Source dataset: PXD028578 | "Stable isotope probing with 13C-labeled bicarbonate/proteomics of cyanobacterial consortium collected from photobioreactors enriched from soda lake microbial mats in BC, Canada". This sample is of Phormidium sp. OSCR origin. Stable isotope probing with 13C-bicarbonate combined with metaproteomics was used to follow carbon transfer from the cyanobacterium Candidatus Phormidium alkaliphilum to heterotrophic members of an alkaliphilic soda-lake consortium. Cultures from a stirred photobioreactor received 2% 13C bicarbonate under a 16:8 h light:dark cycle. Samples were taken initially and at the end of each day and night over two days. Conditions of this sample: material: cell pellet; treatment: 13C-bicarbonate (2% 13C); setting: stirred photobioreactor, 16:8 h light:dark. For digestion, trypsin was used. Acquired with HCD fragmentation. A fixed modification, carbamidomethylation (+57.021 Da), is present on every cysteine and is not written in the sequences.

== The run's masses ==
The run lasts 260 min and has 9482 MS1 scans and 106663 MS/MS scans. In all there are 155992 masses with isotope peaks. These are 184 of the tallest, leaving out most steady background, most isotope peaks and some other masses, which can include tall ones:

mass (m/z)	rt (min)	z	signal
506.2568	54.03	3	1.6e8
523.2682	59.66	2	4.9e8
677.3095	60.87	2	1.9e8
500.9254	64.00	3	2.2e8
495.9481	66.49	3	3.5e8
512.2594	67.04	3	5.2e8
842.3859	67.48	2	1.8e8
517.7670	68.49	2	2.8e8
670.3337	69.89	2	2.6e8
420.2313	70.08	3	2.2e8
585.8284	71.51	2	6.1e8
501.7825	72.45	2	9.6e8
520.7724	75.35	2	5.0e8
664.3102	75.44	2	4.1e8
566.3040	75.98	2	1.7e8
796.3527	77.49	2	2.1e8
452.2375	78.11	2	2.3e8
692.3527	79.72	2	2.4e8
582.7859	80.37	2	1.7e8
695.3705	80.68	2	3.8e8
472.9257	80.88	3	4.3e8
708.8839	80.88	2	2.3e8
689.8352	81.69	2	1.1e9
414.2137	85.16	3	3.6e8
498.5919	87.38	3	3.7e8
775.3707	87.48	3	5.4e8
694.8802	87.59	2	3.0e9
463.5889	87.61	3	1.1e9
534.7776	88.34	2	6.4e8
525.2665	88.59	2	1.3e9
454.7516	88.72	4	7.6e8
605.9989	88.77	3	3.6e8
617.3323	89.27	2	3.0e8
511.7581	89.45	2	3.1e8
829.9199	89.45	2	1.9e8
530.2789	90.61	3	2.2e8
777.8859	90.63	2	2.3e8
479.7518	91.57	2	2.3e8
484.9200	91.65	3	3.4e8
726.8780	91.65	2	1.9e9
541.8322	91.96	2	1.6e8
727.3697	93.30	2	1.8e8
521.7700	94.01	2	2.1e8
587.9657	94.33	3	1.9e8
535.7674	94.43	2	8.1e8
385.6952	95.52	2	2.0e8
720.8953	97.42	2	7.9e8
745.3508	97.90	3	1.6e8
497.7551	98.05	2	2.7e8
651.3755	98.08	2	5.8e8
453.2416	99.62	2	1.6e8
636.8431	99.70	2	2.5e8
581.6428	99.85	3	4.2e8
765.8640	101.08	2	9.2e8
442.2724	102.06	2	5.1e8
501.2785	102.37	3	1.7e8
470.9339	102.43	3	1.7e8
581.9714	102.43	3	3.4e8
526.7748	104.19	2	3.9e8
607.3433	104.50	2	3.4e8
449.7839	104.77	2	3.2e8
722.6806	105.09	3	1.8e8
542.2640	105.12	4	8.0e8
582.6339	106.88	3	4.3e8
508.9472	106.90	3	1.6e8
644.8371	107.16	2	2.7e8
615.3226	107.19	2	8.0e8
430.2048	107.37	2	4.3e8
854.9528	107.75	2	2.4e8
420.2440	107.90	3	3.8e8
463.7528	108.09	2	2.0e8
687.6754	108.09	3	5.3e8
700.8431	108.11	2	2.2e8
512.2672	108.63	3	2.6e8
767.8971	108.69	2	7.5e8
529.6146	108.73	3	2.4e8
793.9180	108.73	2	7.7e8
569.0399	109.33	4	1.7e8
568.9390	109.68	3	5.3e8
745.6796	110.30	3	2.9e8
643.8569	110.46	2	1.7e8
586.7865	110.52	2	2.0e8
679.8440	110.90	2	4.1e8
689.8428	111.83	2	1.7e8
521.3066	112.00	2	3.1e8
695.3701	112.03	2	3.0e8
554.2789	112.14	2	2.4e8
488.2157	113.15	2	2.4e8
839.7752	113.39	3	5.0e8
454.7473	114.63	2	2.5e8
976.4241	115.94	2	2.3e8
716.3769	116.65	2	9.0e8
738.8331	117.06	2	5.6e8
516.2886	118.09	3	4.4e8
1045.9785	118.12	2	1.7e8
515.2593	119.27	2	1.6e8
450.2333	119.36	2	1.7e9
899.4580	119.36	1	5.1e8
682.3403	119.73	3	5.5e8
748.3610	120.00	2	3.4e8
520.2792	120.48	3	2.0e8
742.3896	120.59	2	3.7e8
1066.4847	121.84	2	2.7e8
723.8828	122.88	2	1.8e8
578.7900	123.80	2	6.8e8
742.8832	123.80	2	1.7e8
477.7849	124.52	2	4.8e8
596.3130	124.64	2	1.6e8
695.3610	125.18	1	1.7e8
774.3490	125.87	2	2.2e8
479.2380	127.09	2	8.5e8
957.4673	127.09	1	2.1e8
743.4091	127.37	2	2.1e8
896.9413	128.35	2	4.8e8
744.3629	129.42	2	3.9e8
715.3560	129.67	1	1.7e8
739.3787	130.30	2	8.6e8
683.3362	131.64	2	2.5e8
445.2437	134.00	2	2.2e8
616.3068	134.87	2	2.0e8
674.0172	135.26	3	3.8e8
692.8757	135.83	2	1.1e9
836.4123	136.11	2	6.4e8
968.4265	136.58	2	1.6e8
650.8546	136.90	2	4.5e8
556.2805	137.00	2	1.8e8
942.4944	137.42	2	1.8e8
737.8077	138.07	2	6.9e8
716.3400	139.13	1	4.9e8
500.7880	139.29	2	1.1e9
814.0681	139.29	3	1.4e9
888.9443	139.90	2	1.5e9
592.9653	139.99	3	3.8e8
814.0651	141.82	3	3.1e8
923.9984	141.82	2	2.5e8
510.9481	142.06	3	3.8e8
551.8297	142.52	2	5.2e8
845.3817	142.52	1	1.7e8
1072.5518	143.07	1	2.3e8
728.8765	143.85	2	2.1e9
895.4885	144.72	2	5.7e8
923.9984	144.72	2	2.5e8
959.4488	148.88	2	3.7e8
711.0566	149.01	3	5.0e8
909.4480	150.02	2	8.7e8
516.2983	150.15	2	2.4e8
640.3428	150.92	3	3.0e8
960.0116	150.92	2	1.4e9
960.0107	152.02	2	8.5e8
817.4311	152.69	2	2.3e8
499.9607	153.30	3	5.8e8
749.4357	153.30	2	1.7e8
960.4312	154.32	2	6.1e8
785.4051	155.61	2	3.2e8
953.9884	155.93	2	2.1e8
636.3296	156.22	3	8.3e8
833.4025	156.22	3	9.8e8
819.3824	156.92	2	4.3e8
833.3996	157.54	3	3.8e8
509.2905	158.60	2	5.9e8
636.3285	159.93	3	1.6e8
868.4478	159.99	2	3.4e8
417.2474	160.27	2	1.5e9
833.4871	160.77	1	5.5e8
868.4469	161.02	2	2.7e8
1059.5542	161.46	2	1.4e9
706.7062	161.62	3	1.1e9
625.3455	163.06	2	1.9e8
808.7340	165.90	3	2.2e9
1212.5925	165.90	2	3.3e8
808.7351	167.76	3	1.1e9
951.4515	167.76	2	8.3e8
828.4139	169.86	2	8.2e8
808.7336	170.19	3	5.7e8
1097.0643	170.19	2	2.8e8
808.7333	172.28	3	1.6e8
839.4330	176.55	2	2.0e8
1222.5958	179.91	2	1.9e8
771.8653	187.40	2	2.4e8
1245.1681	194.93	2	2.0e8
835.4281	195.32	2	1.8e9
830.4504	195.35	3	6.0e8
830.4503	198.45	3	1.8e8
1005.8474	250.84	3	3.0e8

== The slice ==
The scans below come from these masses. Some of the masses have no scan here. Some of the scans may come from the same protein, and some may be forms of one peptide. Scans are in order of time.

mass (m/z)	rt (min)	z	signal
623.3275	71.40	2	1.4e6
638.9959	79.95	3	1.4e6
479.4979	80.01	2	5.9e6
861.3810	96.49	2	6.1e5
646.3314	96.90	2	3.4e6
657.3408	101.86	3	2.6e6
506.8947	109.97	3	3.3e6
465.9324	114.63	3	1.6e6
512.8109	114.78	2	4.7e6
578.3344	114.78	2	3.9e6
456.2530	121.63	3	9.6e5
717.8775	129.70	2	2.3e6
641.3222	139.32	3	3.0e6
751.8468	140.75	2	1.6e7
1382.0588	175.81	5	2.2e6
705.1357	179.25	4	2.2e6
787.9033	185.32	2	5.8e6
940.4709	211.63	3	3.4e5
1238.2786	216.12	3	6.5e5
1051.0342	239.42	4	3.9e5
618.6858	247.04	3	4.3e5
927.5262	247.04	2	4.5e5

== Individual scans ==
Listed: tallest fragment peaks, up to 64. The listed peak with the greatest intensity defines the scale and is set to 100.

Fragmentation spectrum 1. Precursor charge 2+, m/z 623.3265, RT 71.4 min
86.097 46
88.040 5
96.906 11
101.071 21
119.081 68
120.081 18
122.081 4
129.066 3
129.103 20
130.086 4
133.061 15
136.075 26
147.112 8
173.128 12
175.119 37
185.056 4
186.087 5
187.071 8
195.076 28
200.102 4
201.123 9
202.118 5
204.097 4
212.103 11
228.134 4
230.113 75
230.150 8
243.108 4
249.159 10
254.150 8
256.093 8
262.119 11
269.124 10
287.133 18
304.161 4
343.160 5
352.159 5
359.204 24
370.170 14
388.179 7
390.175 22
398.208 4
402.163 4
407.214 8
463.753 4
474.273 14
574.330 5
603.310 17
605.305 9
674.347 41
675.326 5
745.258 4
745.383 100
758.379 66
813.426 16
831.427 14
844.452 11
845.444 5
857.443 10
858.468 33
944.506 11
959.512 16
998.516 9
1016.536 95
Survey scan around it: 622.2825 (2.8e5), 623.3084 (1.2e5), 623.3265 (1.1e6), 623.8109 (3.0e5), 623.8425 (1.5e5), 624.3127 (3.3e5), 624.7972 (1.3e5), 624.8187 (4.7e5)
Assigned peaks: 175.119 -> y1+, 304.161 -> y2+, 603.310 -> y5+, 674.347 -> y6+, 745.383 -> y7+, 858.468 -> y8+, 959.512 -> y9+, 1016.536 -> y10+, 230.113 -> b2+, 287.133 -> b3+, 388.179 -> b4+, 998.516 -> y10-H2O+, 212.103 -> b2-H2O+, 269.124 -> b3-H2O+, 370.170 -> b4-H2O+, 202.118 -> a2+, 186.087 -> QG internal, 343.160 -> AAEA internal, 86.097 -> immonium L/I, 101.071 -> immonium Q
Matches:
1. TQGTIAAEAVER: secure

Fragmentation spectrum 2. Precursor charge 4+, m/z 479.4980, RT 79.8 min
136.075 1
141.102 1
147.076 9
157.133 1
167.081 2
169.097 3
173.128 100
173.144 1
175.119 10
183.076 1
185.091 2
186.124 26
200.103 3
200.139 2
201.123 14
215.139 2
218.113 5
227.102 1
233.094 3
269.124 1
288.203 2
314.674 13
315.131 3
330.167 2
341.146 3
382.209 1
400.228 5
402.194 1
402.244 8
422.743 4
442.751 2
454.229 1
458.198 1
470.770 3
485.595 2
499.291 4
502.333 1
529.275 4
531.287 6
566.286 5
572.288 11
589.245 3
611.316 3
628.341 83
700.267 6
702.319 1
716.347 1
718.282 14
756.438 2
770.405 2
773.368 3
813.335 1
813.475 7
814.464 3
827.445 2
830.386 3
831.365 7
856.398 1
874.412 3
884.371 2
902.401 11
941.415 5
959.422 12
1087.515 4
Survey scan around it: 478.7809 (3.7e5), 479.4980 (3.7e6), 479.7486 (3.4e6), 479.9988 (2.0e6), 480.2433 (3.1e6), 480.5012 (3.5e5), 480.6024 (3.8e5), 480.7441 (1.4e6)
Assigned peaks: none
Matches: unknown

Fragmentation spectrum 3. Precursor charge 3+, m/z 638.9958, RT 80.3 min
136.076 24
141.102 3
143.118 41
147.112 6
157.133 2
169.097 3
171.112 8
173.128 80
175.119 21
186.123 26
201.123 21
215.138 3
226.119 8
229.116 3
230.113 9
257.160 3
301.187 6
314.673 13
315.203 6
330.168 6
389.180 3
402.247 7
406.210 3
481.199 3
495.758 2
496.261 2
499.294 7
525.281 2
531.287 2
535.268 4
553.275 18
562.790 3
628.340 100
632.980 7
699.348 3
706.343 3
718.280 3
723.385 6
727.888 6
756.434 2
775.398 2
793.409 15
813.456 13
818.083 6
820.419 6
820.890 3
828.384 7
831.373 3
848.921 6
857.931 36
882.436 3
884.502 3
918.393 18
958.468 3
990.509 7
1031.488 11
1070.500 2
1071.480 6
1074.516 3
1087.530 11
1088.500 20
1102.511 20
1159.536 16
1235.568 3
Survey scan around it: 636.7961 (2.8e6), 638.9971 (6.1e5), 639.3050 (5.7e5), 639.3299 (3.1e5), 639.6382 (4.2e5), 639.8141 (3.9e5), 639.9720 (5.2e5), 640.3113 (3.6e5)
Assigned peaks: 175.119 -> y1+, 402.247 -> y3+, 531.287 -> y4+, 628.340 -> y5+, 314.673 -> y5++, 756.434 -> y6+, 813.456 -> y7+, 884.502 -> y8+, 499.294 -> y9++, 727.888 -> y13++, 793.409 -> y14++, 857.931 -> y15++, 201.123 -> b2+, 330.168 -> b3+, 918.393 -> b8+, 1031.488 -> b9+, 1102.511 -> b10+, 1159.536 -> b11+, 848.921 -> y15-H2O++, 173.128 -> a2+, 1074.516 -> a10+, 632.980 -> parent-H2O+++, 186.123 -> GK internal, 229.116 -> DL internal, 257.160 -> AGK internal
Matches:
1. SIEMGRD(+14.02)DLAGKPENIR: outside chance
2. SIEMGRDD(+14.02)LAGKPENIR: outside chance
3. SIEMGR(+14.02)DDLAGKPENIR: outside chance

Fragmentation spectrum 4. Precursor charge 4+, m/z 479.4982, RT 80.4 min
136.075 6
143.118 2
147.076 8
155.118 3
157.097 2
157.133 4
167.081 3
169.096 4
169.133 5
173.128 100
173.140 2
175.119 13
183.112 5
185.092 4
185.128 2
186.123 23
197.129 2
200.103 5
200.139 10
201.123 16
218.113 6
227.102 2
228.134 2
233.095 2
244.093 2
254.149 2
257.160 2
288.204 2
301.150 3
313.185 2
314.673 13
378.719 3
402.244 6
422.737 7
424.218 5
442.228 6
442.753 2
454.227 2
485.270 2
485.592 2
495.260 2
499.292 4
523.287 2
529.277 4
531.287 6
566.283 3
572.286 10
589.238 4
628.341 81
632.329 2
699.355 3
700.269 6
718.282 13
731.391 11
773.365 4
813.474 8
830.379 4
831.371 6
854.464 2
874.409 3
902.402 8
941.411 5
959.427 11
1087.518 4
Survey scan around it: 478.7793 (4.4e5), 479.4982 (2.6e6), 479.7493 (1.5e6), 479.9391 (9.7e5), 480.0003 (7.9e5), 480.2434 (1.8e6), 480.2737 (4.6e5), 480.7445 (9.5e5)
Assigned peaks: 175.119 -> y1+, 288.204 -> y2+, 402.244 -> y3+, 531.287 -> y4+, 628.341 -> y5+, 314.673 -> y5++, 378.719 -> y6++, 442.753 -> y8++, 499.292 -> y9++, 485.592 -> y13+++, 529.277 -> y14+++, 572.286 -> y15+++, 201.123 -> b2+, 183.112 -> b2-H2O+, 173.128 -> a2+, 157.133 -> LA-CO internal, 185.128 -> LA internal, 186.123 -> GK internal, 200.139 -> NI-CO internal, 227.102 -> PE internal, 228.134 -> NI internal, 244.093 -> EN internal, 257.160 -> AGK internal, 454.227 -> PENI internal
Matches:
1. SIEMGRD(+14.02)DLAGKPENIR: outside chance
2. SIEMGRDD(+14.02)LAGKPENIR: outside chance
3. SIEMGR(+14.02)DDLAGKPENIR: outside chance
4. SIE(+14.02)MGRDDLAGKPENIR: outside chance

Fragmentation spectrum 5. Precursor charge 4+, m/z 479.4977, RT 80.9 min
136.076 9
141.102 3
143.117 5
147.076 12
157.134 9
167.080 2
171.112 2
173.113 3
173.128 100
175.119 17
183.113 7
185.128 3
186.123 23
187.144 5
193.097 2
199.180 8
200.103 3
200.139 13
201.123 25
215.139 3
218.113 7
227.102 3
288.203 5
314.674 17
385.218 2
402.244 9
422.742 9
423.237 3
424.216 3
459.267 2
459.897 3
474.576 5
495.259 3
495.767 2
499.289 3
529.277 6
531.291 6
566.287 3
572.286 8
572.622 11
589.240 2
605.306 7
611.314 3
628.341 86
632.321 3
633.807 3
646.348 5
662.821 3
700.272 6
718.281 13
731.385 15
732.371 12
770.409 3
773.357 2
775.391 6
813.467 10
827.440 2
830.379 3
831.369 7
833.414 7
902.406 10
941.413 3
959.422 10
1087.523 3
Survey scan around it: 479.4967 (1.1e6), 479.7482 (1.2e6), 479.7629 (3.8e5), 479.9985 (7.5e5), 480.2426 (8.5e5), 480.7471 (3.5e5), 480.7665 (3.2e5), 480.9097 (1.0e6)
Assigned peaks: none
Matches: unknown

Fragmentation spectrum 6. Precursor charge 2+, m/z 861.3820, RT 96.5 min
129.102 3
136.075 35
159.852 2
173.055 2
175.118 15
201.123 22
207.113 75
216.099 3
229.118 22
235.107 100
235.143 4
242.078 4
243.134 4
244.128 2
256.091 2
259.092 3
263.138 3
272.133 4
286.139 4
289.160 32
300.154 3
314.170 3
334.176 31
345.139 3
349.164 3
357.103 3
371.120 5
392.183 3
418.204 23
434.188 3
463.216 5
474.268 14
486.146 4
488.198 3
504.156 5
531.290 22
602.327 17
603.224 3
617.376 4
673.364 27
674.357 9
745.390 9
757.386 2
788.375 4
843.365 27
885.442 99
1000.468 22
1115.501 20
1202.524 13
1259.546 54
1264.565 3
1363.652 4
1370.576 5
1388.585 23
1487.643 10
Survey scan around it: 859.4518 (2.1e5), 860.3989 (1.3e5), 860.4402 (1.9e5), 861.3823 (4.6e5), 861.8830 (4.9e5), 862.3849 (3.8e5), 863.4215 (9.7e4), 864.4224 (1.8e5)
Assigned peaks: 175.118 -> y1+, 289.160 -> y2+, 418.204 -> y3+, 531.290 -> y4+, 602.327 -> y5+, 673.364 -> y6+, 788.375 -> y7+, 885.442 -> y8+, 1000.468 -> y9+, 1115.501 -> y10+, 1202.524 -> y11+, 1259.546 -> y12+, 1388.585 -> y13+, 1487.643 -> y14+, 235.107 -> b2+, 334.176 -> b3+, 463.216 -> b4+, 272.133 -> y2-NH3+, 1370.576 -> y13-H2O+, 207.113 -> a2+, 201.123 -> VE-CO internal, 229.118 -> VE internal, 235.143 -> YV-CO internal, 243.134 -> LE internal, 263.138 -> YV internal, 286.139 -> VEG internal, 314.170 -> ALE internal, 392.183 -> YVE internal, 136.075 -> immonium Y
Matches:
1. AYVEGSDDPDAALENR: secure

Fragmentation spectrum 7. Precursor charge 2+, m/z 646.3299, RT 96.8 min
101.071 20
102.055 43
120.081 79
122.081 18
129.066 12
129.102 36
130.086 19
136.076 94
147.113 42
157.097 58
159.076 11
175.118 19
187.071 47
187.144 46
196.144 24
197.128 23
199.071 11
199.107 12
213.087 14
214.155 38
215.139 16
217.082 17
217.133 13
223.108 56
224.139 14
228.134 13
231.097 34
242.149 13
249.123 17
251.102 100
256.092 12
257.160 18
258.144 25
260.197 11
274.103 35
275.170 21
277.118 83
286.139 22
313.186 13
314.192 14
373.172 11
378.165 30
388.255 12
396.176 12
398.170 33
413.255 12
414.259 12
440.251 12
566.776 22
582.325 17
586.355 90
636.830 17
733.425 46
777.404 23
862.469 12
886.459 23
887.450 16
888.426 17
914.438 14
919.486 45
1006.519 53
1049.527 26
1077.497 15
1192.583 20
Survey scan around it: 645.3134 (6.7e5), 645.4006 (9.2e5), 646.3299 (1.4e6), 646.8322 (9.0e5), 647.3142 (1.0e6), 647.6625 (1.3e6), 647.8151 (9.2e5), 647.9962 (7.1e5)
Assigned peaks: 147.113 -> y1+, 275.170 -> y2+, 388.255 -> y3+, 586.355 -> y5+, 733.425 -> y6+, 862.469 -> y7+, 919.486 -> y8+, 1006.519 -> y9+, 1192.583 -> y11+, 157.097 -> b2+, 286.139 -> b3+, 373.172 -> b4+, 130.086 -> y1-NH3+, 257.160 -> y2-H2O+, 129.102 -> a2+, 258.144 -> a3+, 256.092 -> GES-H2O internal, 274.103 -> GES internal, 440.251 -> PTIQ internal, 101.071 -> immonium Q, 102.055 -> immonium E, 120.081 -> immonium F
Matches:
1. VGESGEFPTIQK: secure

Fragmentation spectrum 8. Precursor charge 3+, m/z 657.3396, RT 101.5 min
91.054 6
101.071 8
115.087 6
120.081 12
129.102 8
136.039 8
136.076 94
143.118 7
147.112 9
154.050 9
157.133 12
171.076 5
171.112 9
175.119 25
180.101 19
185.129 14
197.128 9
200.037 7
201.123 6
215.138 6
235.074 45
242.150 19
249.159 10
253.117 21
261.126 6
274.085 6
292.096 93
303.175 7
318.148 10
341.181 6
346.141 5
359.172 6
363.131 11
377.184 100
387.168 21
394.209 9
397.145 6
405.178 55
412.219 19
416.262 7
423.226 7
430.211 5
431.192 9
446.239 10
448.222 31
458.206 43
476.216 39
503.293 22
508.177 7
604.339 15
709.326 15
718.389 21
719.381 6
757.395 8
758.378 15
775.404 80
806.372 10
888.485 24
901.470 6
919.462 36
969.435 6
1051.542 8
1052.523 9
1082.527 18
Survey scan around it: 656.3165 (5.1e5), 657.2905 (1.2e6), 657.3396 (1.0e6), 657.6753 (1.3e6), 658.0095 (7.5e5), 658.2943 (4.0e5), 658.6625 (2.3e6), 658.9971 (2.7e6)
Assigned peaks: 175.119 -> y1+, 303.175 -> y2+, 416.262 -> y3+, 503.293 -> y4+, 604.339 -> y5+, 718.389 -> y6+, 775.404 -> y7+, 888.485 -> y8+, 1051.542 -> y9+, 757.395 -> y13++, 185.129 -> b2+, 709.326 -> b7+, 806.372 -> b8+, 919.462 -> b9+, 1082.527 -> b10+, 758.378 -> y7-NH3+, 157.133 -> a2+, 397.145 -> GSHD internal, 448.222 -> YLGN internal, 101.071 -> immonium Q, 136.076 -> immonium Y
Matches:
1. IAQGSHDPLYLGNTSIQR: secure

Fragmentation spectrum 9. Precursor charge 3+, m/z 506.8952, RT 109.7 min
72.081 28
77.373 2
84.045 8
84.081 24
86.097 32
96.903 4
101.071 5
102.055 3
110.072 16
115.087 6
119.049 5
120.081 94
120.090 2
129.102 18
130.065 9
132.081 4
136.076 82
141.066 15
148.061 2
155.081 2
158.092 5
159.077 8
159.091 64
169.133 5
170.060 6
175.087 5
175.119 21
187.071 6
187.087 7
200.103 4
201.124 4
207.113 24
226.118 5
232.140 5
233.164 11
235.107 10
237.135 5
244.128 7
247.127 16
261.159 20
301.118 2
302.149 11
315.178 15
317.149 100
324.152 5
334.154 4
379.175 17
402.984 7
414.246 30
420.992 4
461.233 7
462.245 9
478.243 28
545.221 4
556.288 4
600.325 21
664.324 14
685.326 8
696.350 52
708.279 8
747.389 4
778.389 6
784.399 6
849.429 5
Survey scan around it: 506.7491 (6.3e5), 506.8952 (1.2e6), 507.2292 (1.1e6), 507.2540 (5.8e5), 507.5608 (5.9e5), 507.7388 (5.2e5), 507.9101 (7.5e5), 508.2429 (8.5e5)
Assigned peaks: 175.119 -> y1+, 232.140 -> y2+, 379.175 -> y3+, 478.243 -> y4+, 664.324 -> y5+, 244.128 -> b2+, 187.087 -> b3++, 545.221 -> b5+, 708.279 -> b6+, 158.092 -> y1-NH3+, 315.178 -> y3-CH4SO+, 414.246 -> y4-CH4SO+, 600.325 -> y5-CH4SO+, 324.152 -> y5-NH3++, 747.389 -> y6-CH4SO+, 226.118 -> b2-H2O+, 334.154 -> FW internal, 72.081 -> immonium V, 84.045 -> immonium E-H2O, 84.081 -> immonium K-NH3, 102.055 -> immonium E, 120.081 -> immonium F, 136.076 -> immonium Y, 159.091 -> immonium W
Matches:
1. KDEDGYFWVM(+15.99)GR: secure

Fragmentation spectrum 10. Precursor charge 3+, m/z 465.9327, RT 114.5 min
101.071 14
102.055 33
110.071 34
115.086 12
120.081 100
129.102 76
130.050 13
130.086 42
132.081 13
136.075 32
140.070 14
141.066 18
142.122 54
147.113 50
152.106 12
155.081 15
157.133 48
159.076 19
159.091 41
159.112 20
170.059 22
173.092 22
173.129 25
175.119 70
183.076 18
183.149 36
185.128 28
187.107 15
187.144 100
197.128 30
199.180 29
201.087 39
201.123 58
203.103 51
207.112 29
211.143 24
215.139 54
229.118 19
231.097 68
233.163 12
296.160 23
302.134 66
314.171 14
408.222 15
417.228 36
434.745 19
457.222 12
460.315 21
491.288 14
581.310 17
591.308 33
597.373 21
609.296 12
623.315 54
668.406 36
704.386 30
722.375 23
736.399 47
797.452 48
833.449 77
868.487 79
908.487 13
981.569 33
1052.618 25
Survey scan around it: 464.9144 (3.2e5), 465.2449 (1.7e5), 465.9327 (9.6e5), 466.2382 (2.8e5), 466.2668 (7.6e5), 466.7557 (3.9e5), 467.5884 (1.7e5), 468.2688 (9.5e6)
Assigned peaks: 147.113 -> y1+, 187.144 -> y3++, 460.315 -> y4+, 597.373 -> y5+, 668.406 -> y6+, 797.452 -> y7+, 868.487 -> y8+, 434.745 -> y8++, 981.569 -> y9+, 491.288 -> y9++, 1052.618 -> y10+, 201.123 -> b2+, 129.102 -> y1-H2O+, 130.086 -> y1-NH3+, 173.129 -> a2+, 296.160 -> LAE-H2O internal, 302.134 -> SE(+14.02)A internal, 314.171 -> LAE internal, 102.055 -> immonium E, 110.071 -> immonium H
Matches:
1. ISE(+14.02)ALAEAHSLLK: favoured

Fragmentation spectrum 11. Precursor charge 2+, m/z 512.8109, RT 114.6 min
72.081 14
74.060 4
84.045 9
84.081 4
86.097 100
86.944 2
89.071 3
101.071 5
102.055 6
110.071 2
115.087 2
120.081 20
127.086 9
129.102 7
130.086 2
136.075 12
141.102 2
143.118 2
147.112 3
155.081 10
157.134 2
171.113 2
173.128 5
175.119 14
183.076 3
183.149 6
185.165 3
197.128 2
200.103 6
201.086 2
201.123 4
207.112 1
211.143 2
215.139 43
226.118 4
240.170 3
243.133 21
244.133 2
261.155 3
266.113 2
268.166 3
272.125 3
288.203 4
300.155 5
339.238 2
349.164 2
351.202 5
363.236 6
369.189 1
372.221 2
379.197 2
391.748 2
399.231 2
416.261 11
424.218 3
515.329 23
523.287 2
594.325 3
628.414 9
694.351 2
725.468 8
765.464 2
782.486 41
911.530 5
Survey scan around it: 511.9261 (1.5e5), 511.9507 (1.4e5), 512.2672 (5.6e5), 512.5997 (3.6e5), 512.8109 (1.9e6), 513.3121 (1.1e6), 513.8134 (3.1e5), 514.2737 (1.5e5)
Assigned peaks: 175.119 -> y1+, 288.203 -> y2+, 416.261 -> y3+, 515.329 -> y4+, 628.414 -> y5+, 725.468 -> y6+, 363.236 -> y6++, 782.486 -> y7+, 391.748 -> y7++, 911.530 -> y8+, 243.133 -> b2+, 300.155 -> b3+, 399.231 -> y3-NH3+, 765.464 -> y7-NH3+, 379.197 -> b4-H2O+, 215.139 -> a2+, 127.086 -> GP-CO internal, 155.081 -> GP internal, 183.149 -> PI-CO internal, 211.143 -> PI internal, 268.166 -> GPI internal, 72.081 -> immonium V, 84.045 -> immonium E-H2O, 86.097 -> immonium L/I, 101.071 -> immonium Q, 102.055 -> immonium E
Matches:
1. IEGPIVQLR: secure

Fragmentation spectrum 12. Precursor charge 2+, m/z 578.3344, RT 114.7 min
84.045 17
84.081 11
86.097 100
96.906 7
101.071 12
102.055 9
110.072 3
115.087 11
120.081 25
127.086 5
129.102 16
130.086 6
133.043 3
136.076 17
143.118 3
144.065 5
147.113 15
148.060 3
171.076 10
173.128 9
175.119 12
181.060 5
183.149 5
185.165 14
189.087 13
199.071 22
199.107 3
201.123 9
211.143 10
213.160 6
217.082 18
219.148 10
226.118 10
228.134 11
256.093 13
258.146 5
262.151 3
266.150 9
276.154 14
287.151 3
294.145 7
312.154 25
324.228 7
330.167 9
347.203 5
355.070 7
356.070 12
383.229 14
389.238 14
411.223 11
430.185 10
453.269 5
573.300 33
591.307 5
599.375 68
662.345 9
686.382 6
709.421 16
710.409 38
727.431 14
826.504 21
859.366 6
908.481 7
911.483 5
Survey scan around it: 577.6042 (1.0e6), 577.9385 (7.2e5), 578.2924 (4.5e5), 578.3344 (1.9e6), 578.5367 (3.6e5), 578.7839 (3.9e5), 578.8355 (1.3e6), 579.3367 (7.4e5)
Assigned peaks: 147.113 -> y1+, 276.154 -> y2+, 389.238 -> y3+, 599.375 -> y5+, 727.431 -> y6+, 826.504 -> y7+, 217.082 -> b2+, 330.167 -> b3+, 129.102 -> y1-H2O+, 130.086 -> y1-NH3+, 258.146 -> y2-H2O+, 709.421 -> y6-H2O+, 710.409 -> y6-NH3+, 199.071 -> b2-H2O+, 312.154 -> b3-H2O+, 411.223 -> b4-H2O+, 102.055 -> a1+, 189.087 -> a2+, 173.128 -> SL-CO internal, 183.149 -> PI-CO internal, 185.165 -> LV-CO internal, 201.123 -> SL internal, 211.143 -> PI internal, 213.160 -> LV internal, 226.118 -> QP internal, 228.134 -> VQ internal, 324.228 -> PII internal, 453.269 -> PIIE internal, 84.045 -> immonium E-H2O, 84.081 -> immonium K-NH3, 86.097 -> immonium L/I, 101.071 -> immonium Q
Matches:
1. ESLVQPIIEK: secure

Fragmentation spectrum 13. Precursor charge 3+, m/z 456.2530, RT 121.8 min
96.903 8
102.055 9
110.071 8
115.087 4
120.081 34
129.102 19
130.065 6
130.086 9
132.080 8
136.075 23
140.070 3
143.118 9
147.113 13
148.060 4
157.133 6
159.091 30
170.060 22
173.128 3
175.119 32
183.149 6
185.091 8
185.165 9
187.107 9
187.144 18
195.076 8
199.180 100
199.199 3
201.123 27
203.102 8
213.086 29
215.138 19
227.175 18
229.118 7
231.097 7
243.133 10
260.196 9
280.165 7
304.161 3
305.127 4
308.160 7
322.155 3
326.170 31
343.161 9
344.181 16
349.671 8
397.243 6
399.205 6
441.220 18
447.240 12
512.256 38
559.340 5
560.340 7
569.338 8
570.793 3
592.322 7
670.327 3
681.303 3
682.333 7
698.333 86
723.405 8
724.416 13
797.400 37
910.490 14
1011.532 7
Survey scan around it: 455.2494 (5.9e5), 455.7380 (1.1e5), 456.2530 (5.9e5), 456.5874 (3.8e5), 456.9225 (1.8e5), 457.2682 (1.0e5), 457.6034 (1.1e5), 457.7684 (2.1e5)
Assigned peaks: 175.119 -> y1+, 304.161 -> y2+, 441.220 -> y3+, 512.256 -> y4+, 698.333 -> y5+, 349.671 -> y5++, 797.400 -> y6+, 399.205 -> y6++, 910.490 -> y7+, 1011.532 -> y8+, 570.793 -> y9++, 227.175 -> b2+, 681.303 -> y5-NH3+, 199.180 -> a2+, 187.144 -> TL-CO internal, 203.102 -> ET-CO internal, 213.086 -> ET-H2O internal, 215.138 -> TL internal, 231.097 -> ET internal, 243.133 -> IE internal, 326.170 -> IET-H2O internal, 344.181 -> IET internal, 102.055 -> immonium E, 110.071 -> immonium H, 159.091 -> immonium W
Matches:
1. LIETLVWAHER: uncertain
2. LIETIVWAHER: uncertain

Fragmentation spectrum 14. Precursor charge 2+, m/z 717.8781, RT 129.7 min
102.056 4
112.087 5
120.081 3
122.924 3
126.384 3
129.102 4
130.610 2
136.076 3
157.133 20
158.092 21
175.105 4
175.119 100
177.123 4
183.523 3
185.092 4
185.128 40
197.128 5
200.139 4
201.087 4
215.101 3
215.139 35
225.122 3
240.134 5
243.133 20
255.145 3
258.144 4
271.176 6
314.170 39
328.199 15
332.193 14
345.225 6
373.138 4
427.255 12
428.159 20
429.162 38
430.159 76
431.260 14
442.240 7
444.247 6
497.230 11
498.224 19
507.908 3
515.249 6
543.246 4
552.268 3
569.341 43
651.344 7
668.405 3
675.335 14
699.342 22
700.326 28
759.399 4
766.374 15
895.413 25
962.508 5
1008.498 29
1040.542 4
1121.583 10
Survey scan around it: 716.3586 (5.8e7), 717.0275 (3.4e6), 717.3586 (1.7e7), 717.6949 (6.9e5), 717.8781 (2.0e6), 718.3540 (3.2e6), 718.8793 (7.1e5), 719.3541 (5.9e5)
Assigned peaks: 332.193 -> y3+, 431.260 -> y4+, 651.344 -> y6+, 895.413 -> y8+, 1008.498 -> y9+, 1121.583 -> y10+, 185.128 -> b2+, 314.170 -> b3+, 427.255 -> b4+, 129.102 -> y1-H2O+, 258.144 -> y2-NH3+, 157.133 -> a2+, 102.056 -> immonium E, 136.076 -> immonium Y
Matches:
1. LAELLDEGYVGQK: secure

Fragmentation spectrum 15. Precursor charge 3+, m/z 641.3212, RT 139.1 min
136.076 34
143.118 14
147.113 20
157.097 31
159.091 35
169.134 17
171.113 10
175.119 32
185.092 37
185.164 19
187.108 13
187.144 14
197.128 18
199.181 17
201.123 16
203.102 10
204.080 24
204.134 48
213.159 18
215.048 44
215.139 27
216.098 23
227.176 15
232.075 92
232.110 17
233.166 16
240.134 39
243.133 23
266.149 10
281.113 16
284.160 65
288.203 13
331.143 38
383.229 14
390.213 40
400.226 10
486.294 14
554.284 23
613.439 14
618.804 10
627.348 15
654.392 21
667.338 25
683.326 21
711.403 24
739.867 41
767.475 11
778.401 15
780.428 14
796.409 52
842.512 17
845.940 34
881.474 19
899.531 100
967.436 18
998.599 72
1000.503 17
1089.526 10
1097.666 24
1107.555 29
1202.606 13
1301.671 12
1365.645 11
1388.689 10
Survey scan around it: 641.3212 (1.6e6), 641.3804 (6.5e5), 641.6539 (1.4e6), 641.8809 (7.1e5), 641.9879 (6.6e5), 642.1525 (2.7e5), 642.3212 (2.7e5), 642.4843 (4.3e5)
Assigned peaks: 147.113 -> y1+, 204.134 -> y2+, 390.213 -> y3+, 1107.555 -> y9+, 554.284 -> y9++, 618.804 -> y10++, 1365.645 -> y11+, 683.326 -> y11++, 739.867 -> y12++, 796.409 -> y13++, 845.940 -> y14++, 232.075 -> b2+, 331.143 -> b3+, 187.108 -> y2-NH3+, 204.080 -> a2+, 136.076 -> immonium Y, 159.091 -> immonium W
Matches:
1. ACVLLEEPDRYSVWGK: secure
From: Uncharacterized protein (Osc7112_4218, K9VKT5, Phormidium nigroviride)
Probable co-eluting peptide: SPVVGNDVIILR [z=2] - 175.119 -> y1+, 185.092 -> b2+, 284.160 -> b3+, 288.203 -> y2+, 383.229 -> b4+, 613.439 -> y5+, 842.512 -> y7+, 881.474 -> b9+, 899.531 -> y8+, 998.599 -> y9+, 1097.666 -> y10+

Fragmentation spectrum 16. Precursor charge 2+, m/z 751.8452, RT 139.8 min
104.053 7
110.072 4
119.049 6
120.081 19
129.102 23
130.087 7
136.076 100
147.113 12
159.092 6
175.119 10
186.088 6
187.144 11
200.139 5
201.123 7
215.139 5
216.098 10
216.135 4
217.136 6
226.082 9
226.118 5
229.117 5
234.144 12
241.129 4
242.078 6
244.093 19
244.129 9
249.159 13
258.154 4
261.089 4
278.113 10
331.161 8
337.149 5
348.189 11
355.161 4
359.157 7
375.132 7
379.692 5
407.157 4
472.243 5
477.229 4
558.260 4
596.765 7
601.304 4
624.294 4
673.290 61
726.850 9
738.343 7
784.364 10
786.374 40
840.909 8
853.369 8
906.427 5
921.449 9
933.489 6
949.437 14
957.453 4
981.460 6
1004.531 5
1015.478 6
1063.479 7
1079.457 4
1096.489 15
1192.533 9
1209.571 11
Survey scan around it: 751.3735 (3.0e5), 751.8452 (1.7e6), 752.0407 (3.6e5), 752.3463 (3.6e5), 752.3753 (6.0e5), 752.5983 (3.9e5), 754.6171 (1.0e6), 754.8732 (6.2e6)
Assigned peaks: 175.119 -> y1+, 1015.478 -> y8+, 244.129 -> b2+, 226.118 -> b2-H2O+, 355.161 -> b3-H2O+, 216.135 -> a2+, 104.053 -> immonium M, 120.081 -> immonium F, 136.076 -> immonium Y, 159.092 -> immonium W
Matches:
1. KDEDGYFWVMGR: probable

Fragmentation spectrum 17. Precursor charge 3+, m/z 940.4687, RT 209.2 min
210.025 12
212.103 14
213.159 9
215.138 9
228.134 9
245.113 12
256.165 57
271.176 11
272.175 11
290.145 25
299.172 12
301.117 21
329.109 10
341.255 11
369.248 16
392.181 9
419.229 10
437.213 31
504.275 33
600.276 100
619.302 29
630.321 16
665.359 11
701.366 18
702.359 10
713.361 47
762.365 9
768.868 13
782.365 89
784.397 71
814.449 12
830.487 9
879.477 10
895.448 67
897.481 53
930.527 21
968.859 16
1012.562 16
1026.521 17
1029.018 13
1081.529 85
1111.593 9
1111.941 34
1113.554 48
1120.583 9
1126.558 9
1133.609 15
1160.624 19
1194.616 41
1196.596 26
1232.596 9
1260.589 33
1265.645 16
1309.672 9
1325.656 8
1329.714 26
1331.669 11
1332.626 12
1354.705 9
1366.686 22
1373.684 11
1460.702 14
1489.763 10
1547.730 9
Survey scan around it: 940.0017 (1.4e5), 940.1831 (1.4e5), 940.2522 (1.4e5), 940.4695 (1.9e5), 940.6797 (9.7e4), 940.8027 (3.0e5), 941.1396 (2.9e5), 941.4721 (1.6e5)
Assigned peaks: 290.145 -> y2+, 504.275 -> y4+, 619.302 -> y5+, 782.365 -> y6+, 895.448 -> y7+, 1081.529 -> y8+, 1194.616 -> y9+, 1265.645 -> y10+, 1366.686 -> y11+, 256.165 -> b3+, 369.248 -> b4+, 762.365 -> b7+, 768.868 -> b14-H2O++, 341.255 -> a4+, 392.181 -> LYD internal
Matches:
1. AIALYDDKSQGYQTALWLYDTIDR: secure

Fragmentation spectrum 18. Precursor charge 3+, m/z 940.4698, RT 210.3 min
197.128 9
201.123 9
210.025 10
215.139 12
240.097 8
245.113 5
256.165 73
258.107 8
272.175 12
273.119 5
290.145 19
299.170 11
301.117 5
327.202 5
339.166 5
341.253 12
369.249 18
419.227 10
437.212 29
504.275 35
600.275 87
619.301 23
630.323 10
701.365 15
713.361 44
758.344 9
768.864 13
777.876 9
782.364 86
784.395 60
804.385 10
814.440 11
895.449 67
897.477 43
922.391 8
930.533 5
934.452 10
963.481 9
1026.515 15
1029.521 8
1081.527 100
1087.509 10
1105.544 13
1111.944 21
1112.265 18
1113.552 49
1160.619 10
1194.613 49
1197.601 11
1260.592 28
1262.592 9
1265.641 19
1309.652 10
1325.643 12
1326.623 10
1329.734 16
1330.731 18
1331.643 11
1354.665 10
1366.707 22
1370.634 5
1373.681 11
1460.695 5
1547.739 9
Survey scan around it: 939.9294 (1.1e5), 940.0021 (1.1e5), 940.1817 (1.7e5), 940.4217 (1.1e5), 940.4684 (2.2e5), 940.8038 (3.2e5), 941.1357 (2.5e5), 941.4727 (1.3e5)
Same precursor as scan 17. Shared peaks include scan 17's y4+, y5+, y6+, y7+, y8+, y9+, y10+ and y11+.
Assigned peaks: 290.145 -> y2+, 504.275 -> y4+, 619.301 -> y5+, 782.364 -> y6+, 895.449 -> y7+, 1081.527 -> y8+, 1194.613 -> y9+, 1265.641 -> y10+, 1366.707 -> y11+, 1029.521 -> y17++, 256.165 -> b3+, 369.249 -> b4+, 1105.544 -> b10+, 1325.643 -> b12+, 777.876 -> b14++, 273.119 -> y2-NH3+, 768.864 -> b14-H2O++, 804.385 -> b15-H2O++, 341.253 -> a4+, 934.452 -> parent-H2O+++, 197.128 -> TI-H2O internal, 215.139 -> TI internal
Matches:
1. AIALYDDKSQGYQTALWLYDTIDR: secure

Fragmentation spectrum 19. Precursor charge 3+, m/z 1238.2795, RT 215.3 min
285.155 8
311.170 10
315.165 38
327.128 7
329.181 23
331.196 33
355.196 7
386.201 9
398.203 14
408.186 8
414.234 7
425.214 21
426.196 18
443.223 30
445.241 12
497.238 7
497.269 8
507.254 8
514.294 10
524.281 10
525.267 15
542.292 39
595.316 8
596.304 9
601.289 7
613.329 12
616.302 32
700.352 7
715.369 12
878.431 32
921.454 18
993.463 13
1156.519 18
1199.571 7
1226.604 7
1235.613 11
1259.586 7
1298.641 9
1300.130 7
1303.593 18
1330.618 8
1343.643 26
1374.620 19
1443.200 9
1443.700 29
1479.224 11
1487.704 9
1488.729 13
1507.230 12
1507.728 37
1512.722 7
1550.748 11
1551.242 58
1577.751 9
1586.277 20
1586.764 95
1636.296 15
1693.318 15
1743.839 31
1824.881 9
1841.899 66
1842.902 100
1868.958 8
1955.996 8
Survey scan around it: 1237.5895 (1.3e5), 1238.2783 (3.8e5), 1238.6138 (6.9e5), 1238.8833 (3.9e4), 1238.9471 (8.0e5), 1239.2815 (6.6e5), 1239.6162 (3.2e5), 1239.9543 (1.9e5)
Assigned peaks: none
Matches: none found

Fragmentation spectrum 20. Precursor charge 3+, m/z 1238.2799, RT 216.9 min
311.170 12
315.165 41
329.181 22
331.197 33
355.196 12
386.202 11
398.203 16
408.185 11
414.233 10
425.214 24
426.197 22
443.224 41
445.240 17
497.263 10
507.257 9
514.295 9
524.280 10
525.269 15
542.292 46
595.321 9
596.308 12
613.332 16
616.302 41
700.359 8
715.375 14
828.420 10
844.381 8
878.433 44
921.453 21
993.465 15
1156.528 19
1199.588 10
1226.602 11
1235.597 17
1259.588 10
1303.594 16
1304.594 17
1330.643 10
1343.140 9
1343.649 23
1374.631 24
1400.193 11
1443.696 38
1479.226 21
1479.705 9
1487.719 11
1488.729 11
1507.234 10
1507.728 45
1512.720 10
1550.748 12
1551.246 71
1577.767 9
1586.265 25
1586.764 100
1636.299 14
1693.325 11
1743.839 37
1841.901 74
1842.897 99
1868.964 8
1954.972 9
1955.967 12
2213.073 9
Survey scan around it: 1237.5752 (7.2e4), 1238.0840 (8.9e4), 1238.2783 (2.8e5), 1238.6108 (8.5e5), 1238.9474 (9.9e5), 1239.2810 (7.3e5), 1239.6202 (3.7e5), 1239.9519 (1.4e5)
Assigned peaks: none
Matches: unidentified

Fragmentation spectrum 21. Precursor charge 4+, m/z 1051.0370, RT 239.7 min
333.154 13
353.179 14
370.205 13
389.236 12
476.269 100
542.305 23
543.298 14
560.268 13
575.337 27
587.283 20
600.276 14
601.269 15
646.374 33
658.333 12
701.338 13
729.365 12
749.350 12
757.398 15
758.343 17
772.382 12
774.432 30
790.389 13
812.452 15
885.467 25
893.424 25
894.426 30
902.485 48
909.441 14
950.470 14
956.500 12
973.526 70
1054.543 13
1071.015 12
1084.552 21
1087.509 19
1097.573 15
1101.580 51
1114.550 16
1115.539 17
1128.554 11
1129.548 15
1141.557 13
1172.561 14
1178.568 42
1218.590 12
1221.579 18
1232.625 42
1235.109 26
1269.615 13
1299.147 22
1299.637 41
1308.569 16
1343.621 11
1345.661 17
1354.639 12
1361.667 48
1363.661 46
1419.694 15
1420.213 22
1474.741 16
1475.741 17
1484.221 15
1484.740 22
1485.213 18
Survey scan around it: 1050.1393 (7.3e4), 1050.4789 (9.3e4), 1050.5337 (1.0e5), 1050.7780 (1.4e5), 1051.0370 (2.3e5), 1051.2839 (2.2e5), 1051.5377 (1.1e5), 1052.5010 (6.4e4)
Assigned peaks: 389.236 -> y3+, 476.269 -> y4+, 575.337 -> y5+, 646.374 -> y6+, 774.432 -> y7+, 902.485 -> y8+, 973.526 -> y9+, 1101.580 -> y10+, 1232.625 -> y11+, 1361.667 -> y12+, 1474.741 -> y13+, 1141.557 -> b9+, 1269.615 -> b10+, 1071.015 -> b17++, 1114.550 -> b18++, 1178.568 -> b19++, 1235.109 -> b20++, 1299.147 -> b21++, 1419.694 -> b23++, 1484.221 -> b24++, 757.398 -> y7-NH3+, 885.467 -> y8-NH3+, 956.500 -> y9-NH3+, 1084.552 -> y10-NH3+, 729.365 -> y13-NH3++, 1354.639 -> b22-NH3++, 370.205 -> QQL internal, 1475.741 -> y13+ isotope
Matches:
1. WKEEAQQQLQLQMDRLDSQLQQLEMQAQQAVSELK via the M+2 peak: uncertain
2. WKEEAQQQLQLQMDRLDSQLQ(+0.98)QLEMQAQQAVSELK via the M+1 peak: outside chance
3. WKEEAQQQLQLQMDRLDSQLQQ(+0.98)LEMQAQQAVSELK via the M+1 peak: outside chance

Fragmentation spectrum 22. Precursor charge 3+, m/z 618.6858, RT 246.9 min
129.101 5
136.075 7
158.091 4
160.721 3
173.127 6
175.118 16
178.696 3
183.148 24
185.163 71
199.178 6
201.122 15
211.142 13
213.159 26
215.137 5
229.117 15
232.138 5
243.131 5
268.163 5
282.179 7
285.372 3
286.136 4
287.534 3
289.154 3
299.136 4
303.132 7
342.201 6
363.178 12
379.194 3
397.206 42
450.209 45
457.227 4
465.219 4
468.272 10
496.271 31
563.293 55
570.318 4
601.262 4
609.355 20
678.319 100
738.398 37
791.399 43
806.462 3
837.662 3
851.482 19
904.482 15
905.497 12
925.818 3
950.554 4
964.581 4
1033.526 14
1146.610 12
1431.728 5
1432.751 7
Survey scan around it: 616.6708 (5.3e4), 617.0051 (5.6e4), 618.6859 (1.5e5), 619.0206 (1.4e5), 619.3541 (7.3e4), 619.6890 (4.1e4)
Assigned peaks: 175.118 -> y1+, 232.138 -> y2+, 363.178 -> y3+, 450.209 -> y4+, 563.293 -> y5+, 678.319 -> y6+, 791.399 -> y7+, 904.482 -> y8+, 1033.526 -> y9+, 1146.610 -> y10+, 1431.728 -> y13+, 213.159 -> b2+, 609.355 -> b6+, 950.554 -> b9+, 158.091 -> y1-NH3+, 185.163 -> a2+, 173.127 -> LS-CO internal, 183.148 -> PI-CO internal, 201.122 -> LS internal, 211.142 -> PI internal, 215.137 -> LE-CO internal, 229.117 -> ID internal, 243.131 -> LE internal, 282.179 -> PIA internal, 286.136 -> ADV internal, 342.201 -> VLE internal, 397.206 -> PIAD internal, 457.227 -> DVLE internal, 496.271 -> PIADV internal
Matches:
1. IVPIADVLELIDLSMGR: secure

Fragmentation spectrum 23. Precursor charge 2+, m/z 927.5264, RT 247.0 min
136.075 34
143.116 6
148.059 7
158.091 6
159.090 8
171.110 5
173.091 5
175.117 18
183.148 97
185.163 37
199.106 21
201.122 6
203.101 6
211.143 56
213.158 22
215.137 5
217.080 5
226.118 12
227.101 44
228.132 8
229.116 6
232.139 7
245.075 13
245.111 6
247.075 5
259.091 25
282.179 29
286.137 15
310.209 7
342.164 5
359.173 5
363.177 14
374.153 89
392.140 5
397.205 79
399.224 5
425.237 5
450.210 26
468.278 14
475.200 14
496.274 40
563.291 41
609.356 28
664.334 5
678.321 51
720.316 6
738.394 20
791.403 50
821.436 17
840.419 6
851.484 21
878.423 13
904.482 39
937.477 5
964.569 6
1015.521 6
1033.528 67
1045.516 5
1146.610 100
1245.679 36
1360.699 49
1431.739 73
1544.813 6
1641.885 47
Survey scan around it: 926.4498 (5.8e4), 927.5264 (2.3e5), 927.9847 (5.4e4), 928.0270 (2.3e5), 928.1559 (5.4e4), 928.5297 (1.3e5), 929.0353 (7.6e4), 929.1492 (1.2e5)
Same neutral mass as scan 22, in a different charge state and at about the same time. The peaks in common include that scan's y4+, y5+, y6+, y7+, y8+, y9+, y10+ and y13+.
Assigned peaks: 175.117 -> y1+, 232.139 -> y2+, 363.177 -> y3+, 450.210 -> y4+, 563.291 -> y5+, 678.321 -> y6+, 791.403 -> y7+, 904.482 -> y8+, 1033.528 -> y9+, 1146.610 -> y10+, 1245.679 -> y11+, 1360.699 -> y12+, 1431.739 -> y13+, 1544.813 -> y14+, 1641.885 -> y15+, 821.436 -> y15++, 213.158 -> b2+, 310.209 -> b3+, 609.356 -> b6+, 158.091 -> y1-NH3+, 1015.521 -> y9-H2O+, 185.163 -> a2+, 183.148 -> PI-CO internal, 201.122 -> LS internal, 211.143 -> PI internal, 229.116 -> ID internal, 282.179 -> PIA internal, 286.137 -> ADV internal, 397.205 -> PIAD internal, 399.224 -> IADV internal, 496.274 -> PIADV internal
Matches:
1. IVPIADVLELIDLSMGR: secure

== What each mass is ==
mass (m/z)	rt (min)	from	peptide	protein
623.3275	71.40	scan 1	TQGTIAAEAVER	-
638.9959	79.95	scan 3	SIEMGRD(+14.02)DLAGKPENIR (site uncertain)	-
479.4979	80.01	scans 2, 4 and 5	SIEMGRD(+14.02)DLAGKPENIR (site uncertain)	-
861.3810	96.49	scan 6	AYVEGSDDPDAALENR	-
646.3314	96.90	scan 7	VGESGEFPTIQK	-
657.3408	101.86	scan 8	IAQGSHDPLYLGNTSIQR	-
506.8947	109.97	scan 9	KDEDGYFWVM(+15.99)GR	-
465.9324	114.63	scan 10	ISE(+14.02)ALAEAHSLLK (uncertain)	-
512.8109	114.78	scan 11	IEGPIVQLR	-
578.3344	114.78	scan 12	ESLVQPIIEK	-
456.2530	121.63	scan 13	LIETLVWAHER (I or L uncertain)	-
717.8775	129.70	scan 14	LAELLDEGYVGQK	-
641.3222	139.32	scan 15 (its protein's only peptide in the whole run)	ACVLLEEPDRYSVWGK	Uncharacterized protein (K9VKT5) (rests on one peptide)
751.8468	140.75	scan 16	KDEDGYFWVMGR	-
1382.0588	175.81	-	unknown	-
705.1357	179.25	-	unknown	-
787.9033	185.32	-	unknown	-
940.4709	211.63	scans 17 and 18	AIALYDDKSQGYQTALWLYDTIDR	-
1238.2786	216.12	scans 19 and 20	unknown	-
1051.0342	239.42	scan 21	WKEEAQQQLQLQMDRLDSQLQQLEMQAQQAVSELK via the M+2 peak (uncertain)	-
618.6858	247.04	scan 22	IVPIADVLELIDLSMGR	-
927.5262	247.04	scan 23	IVPIADVLELIDLSMGR	-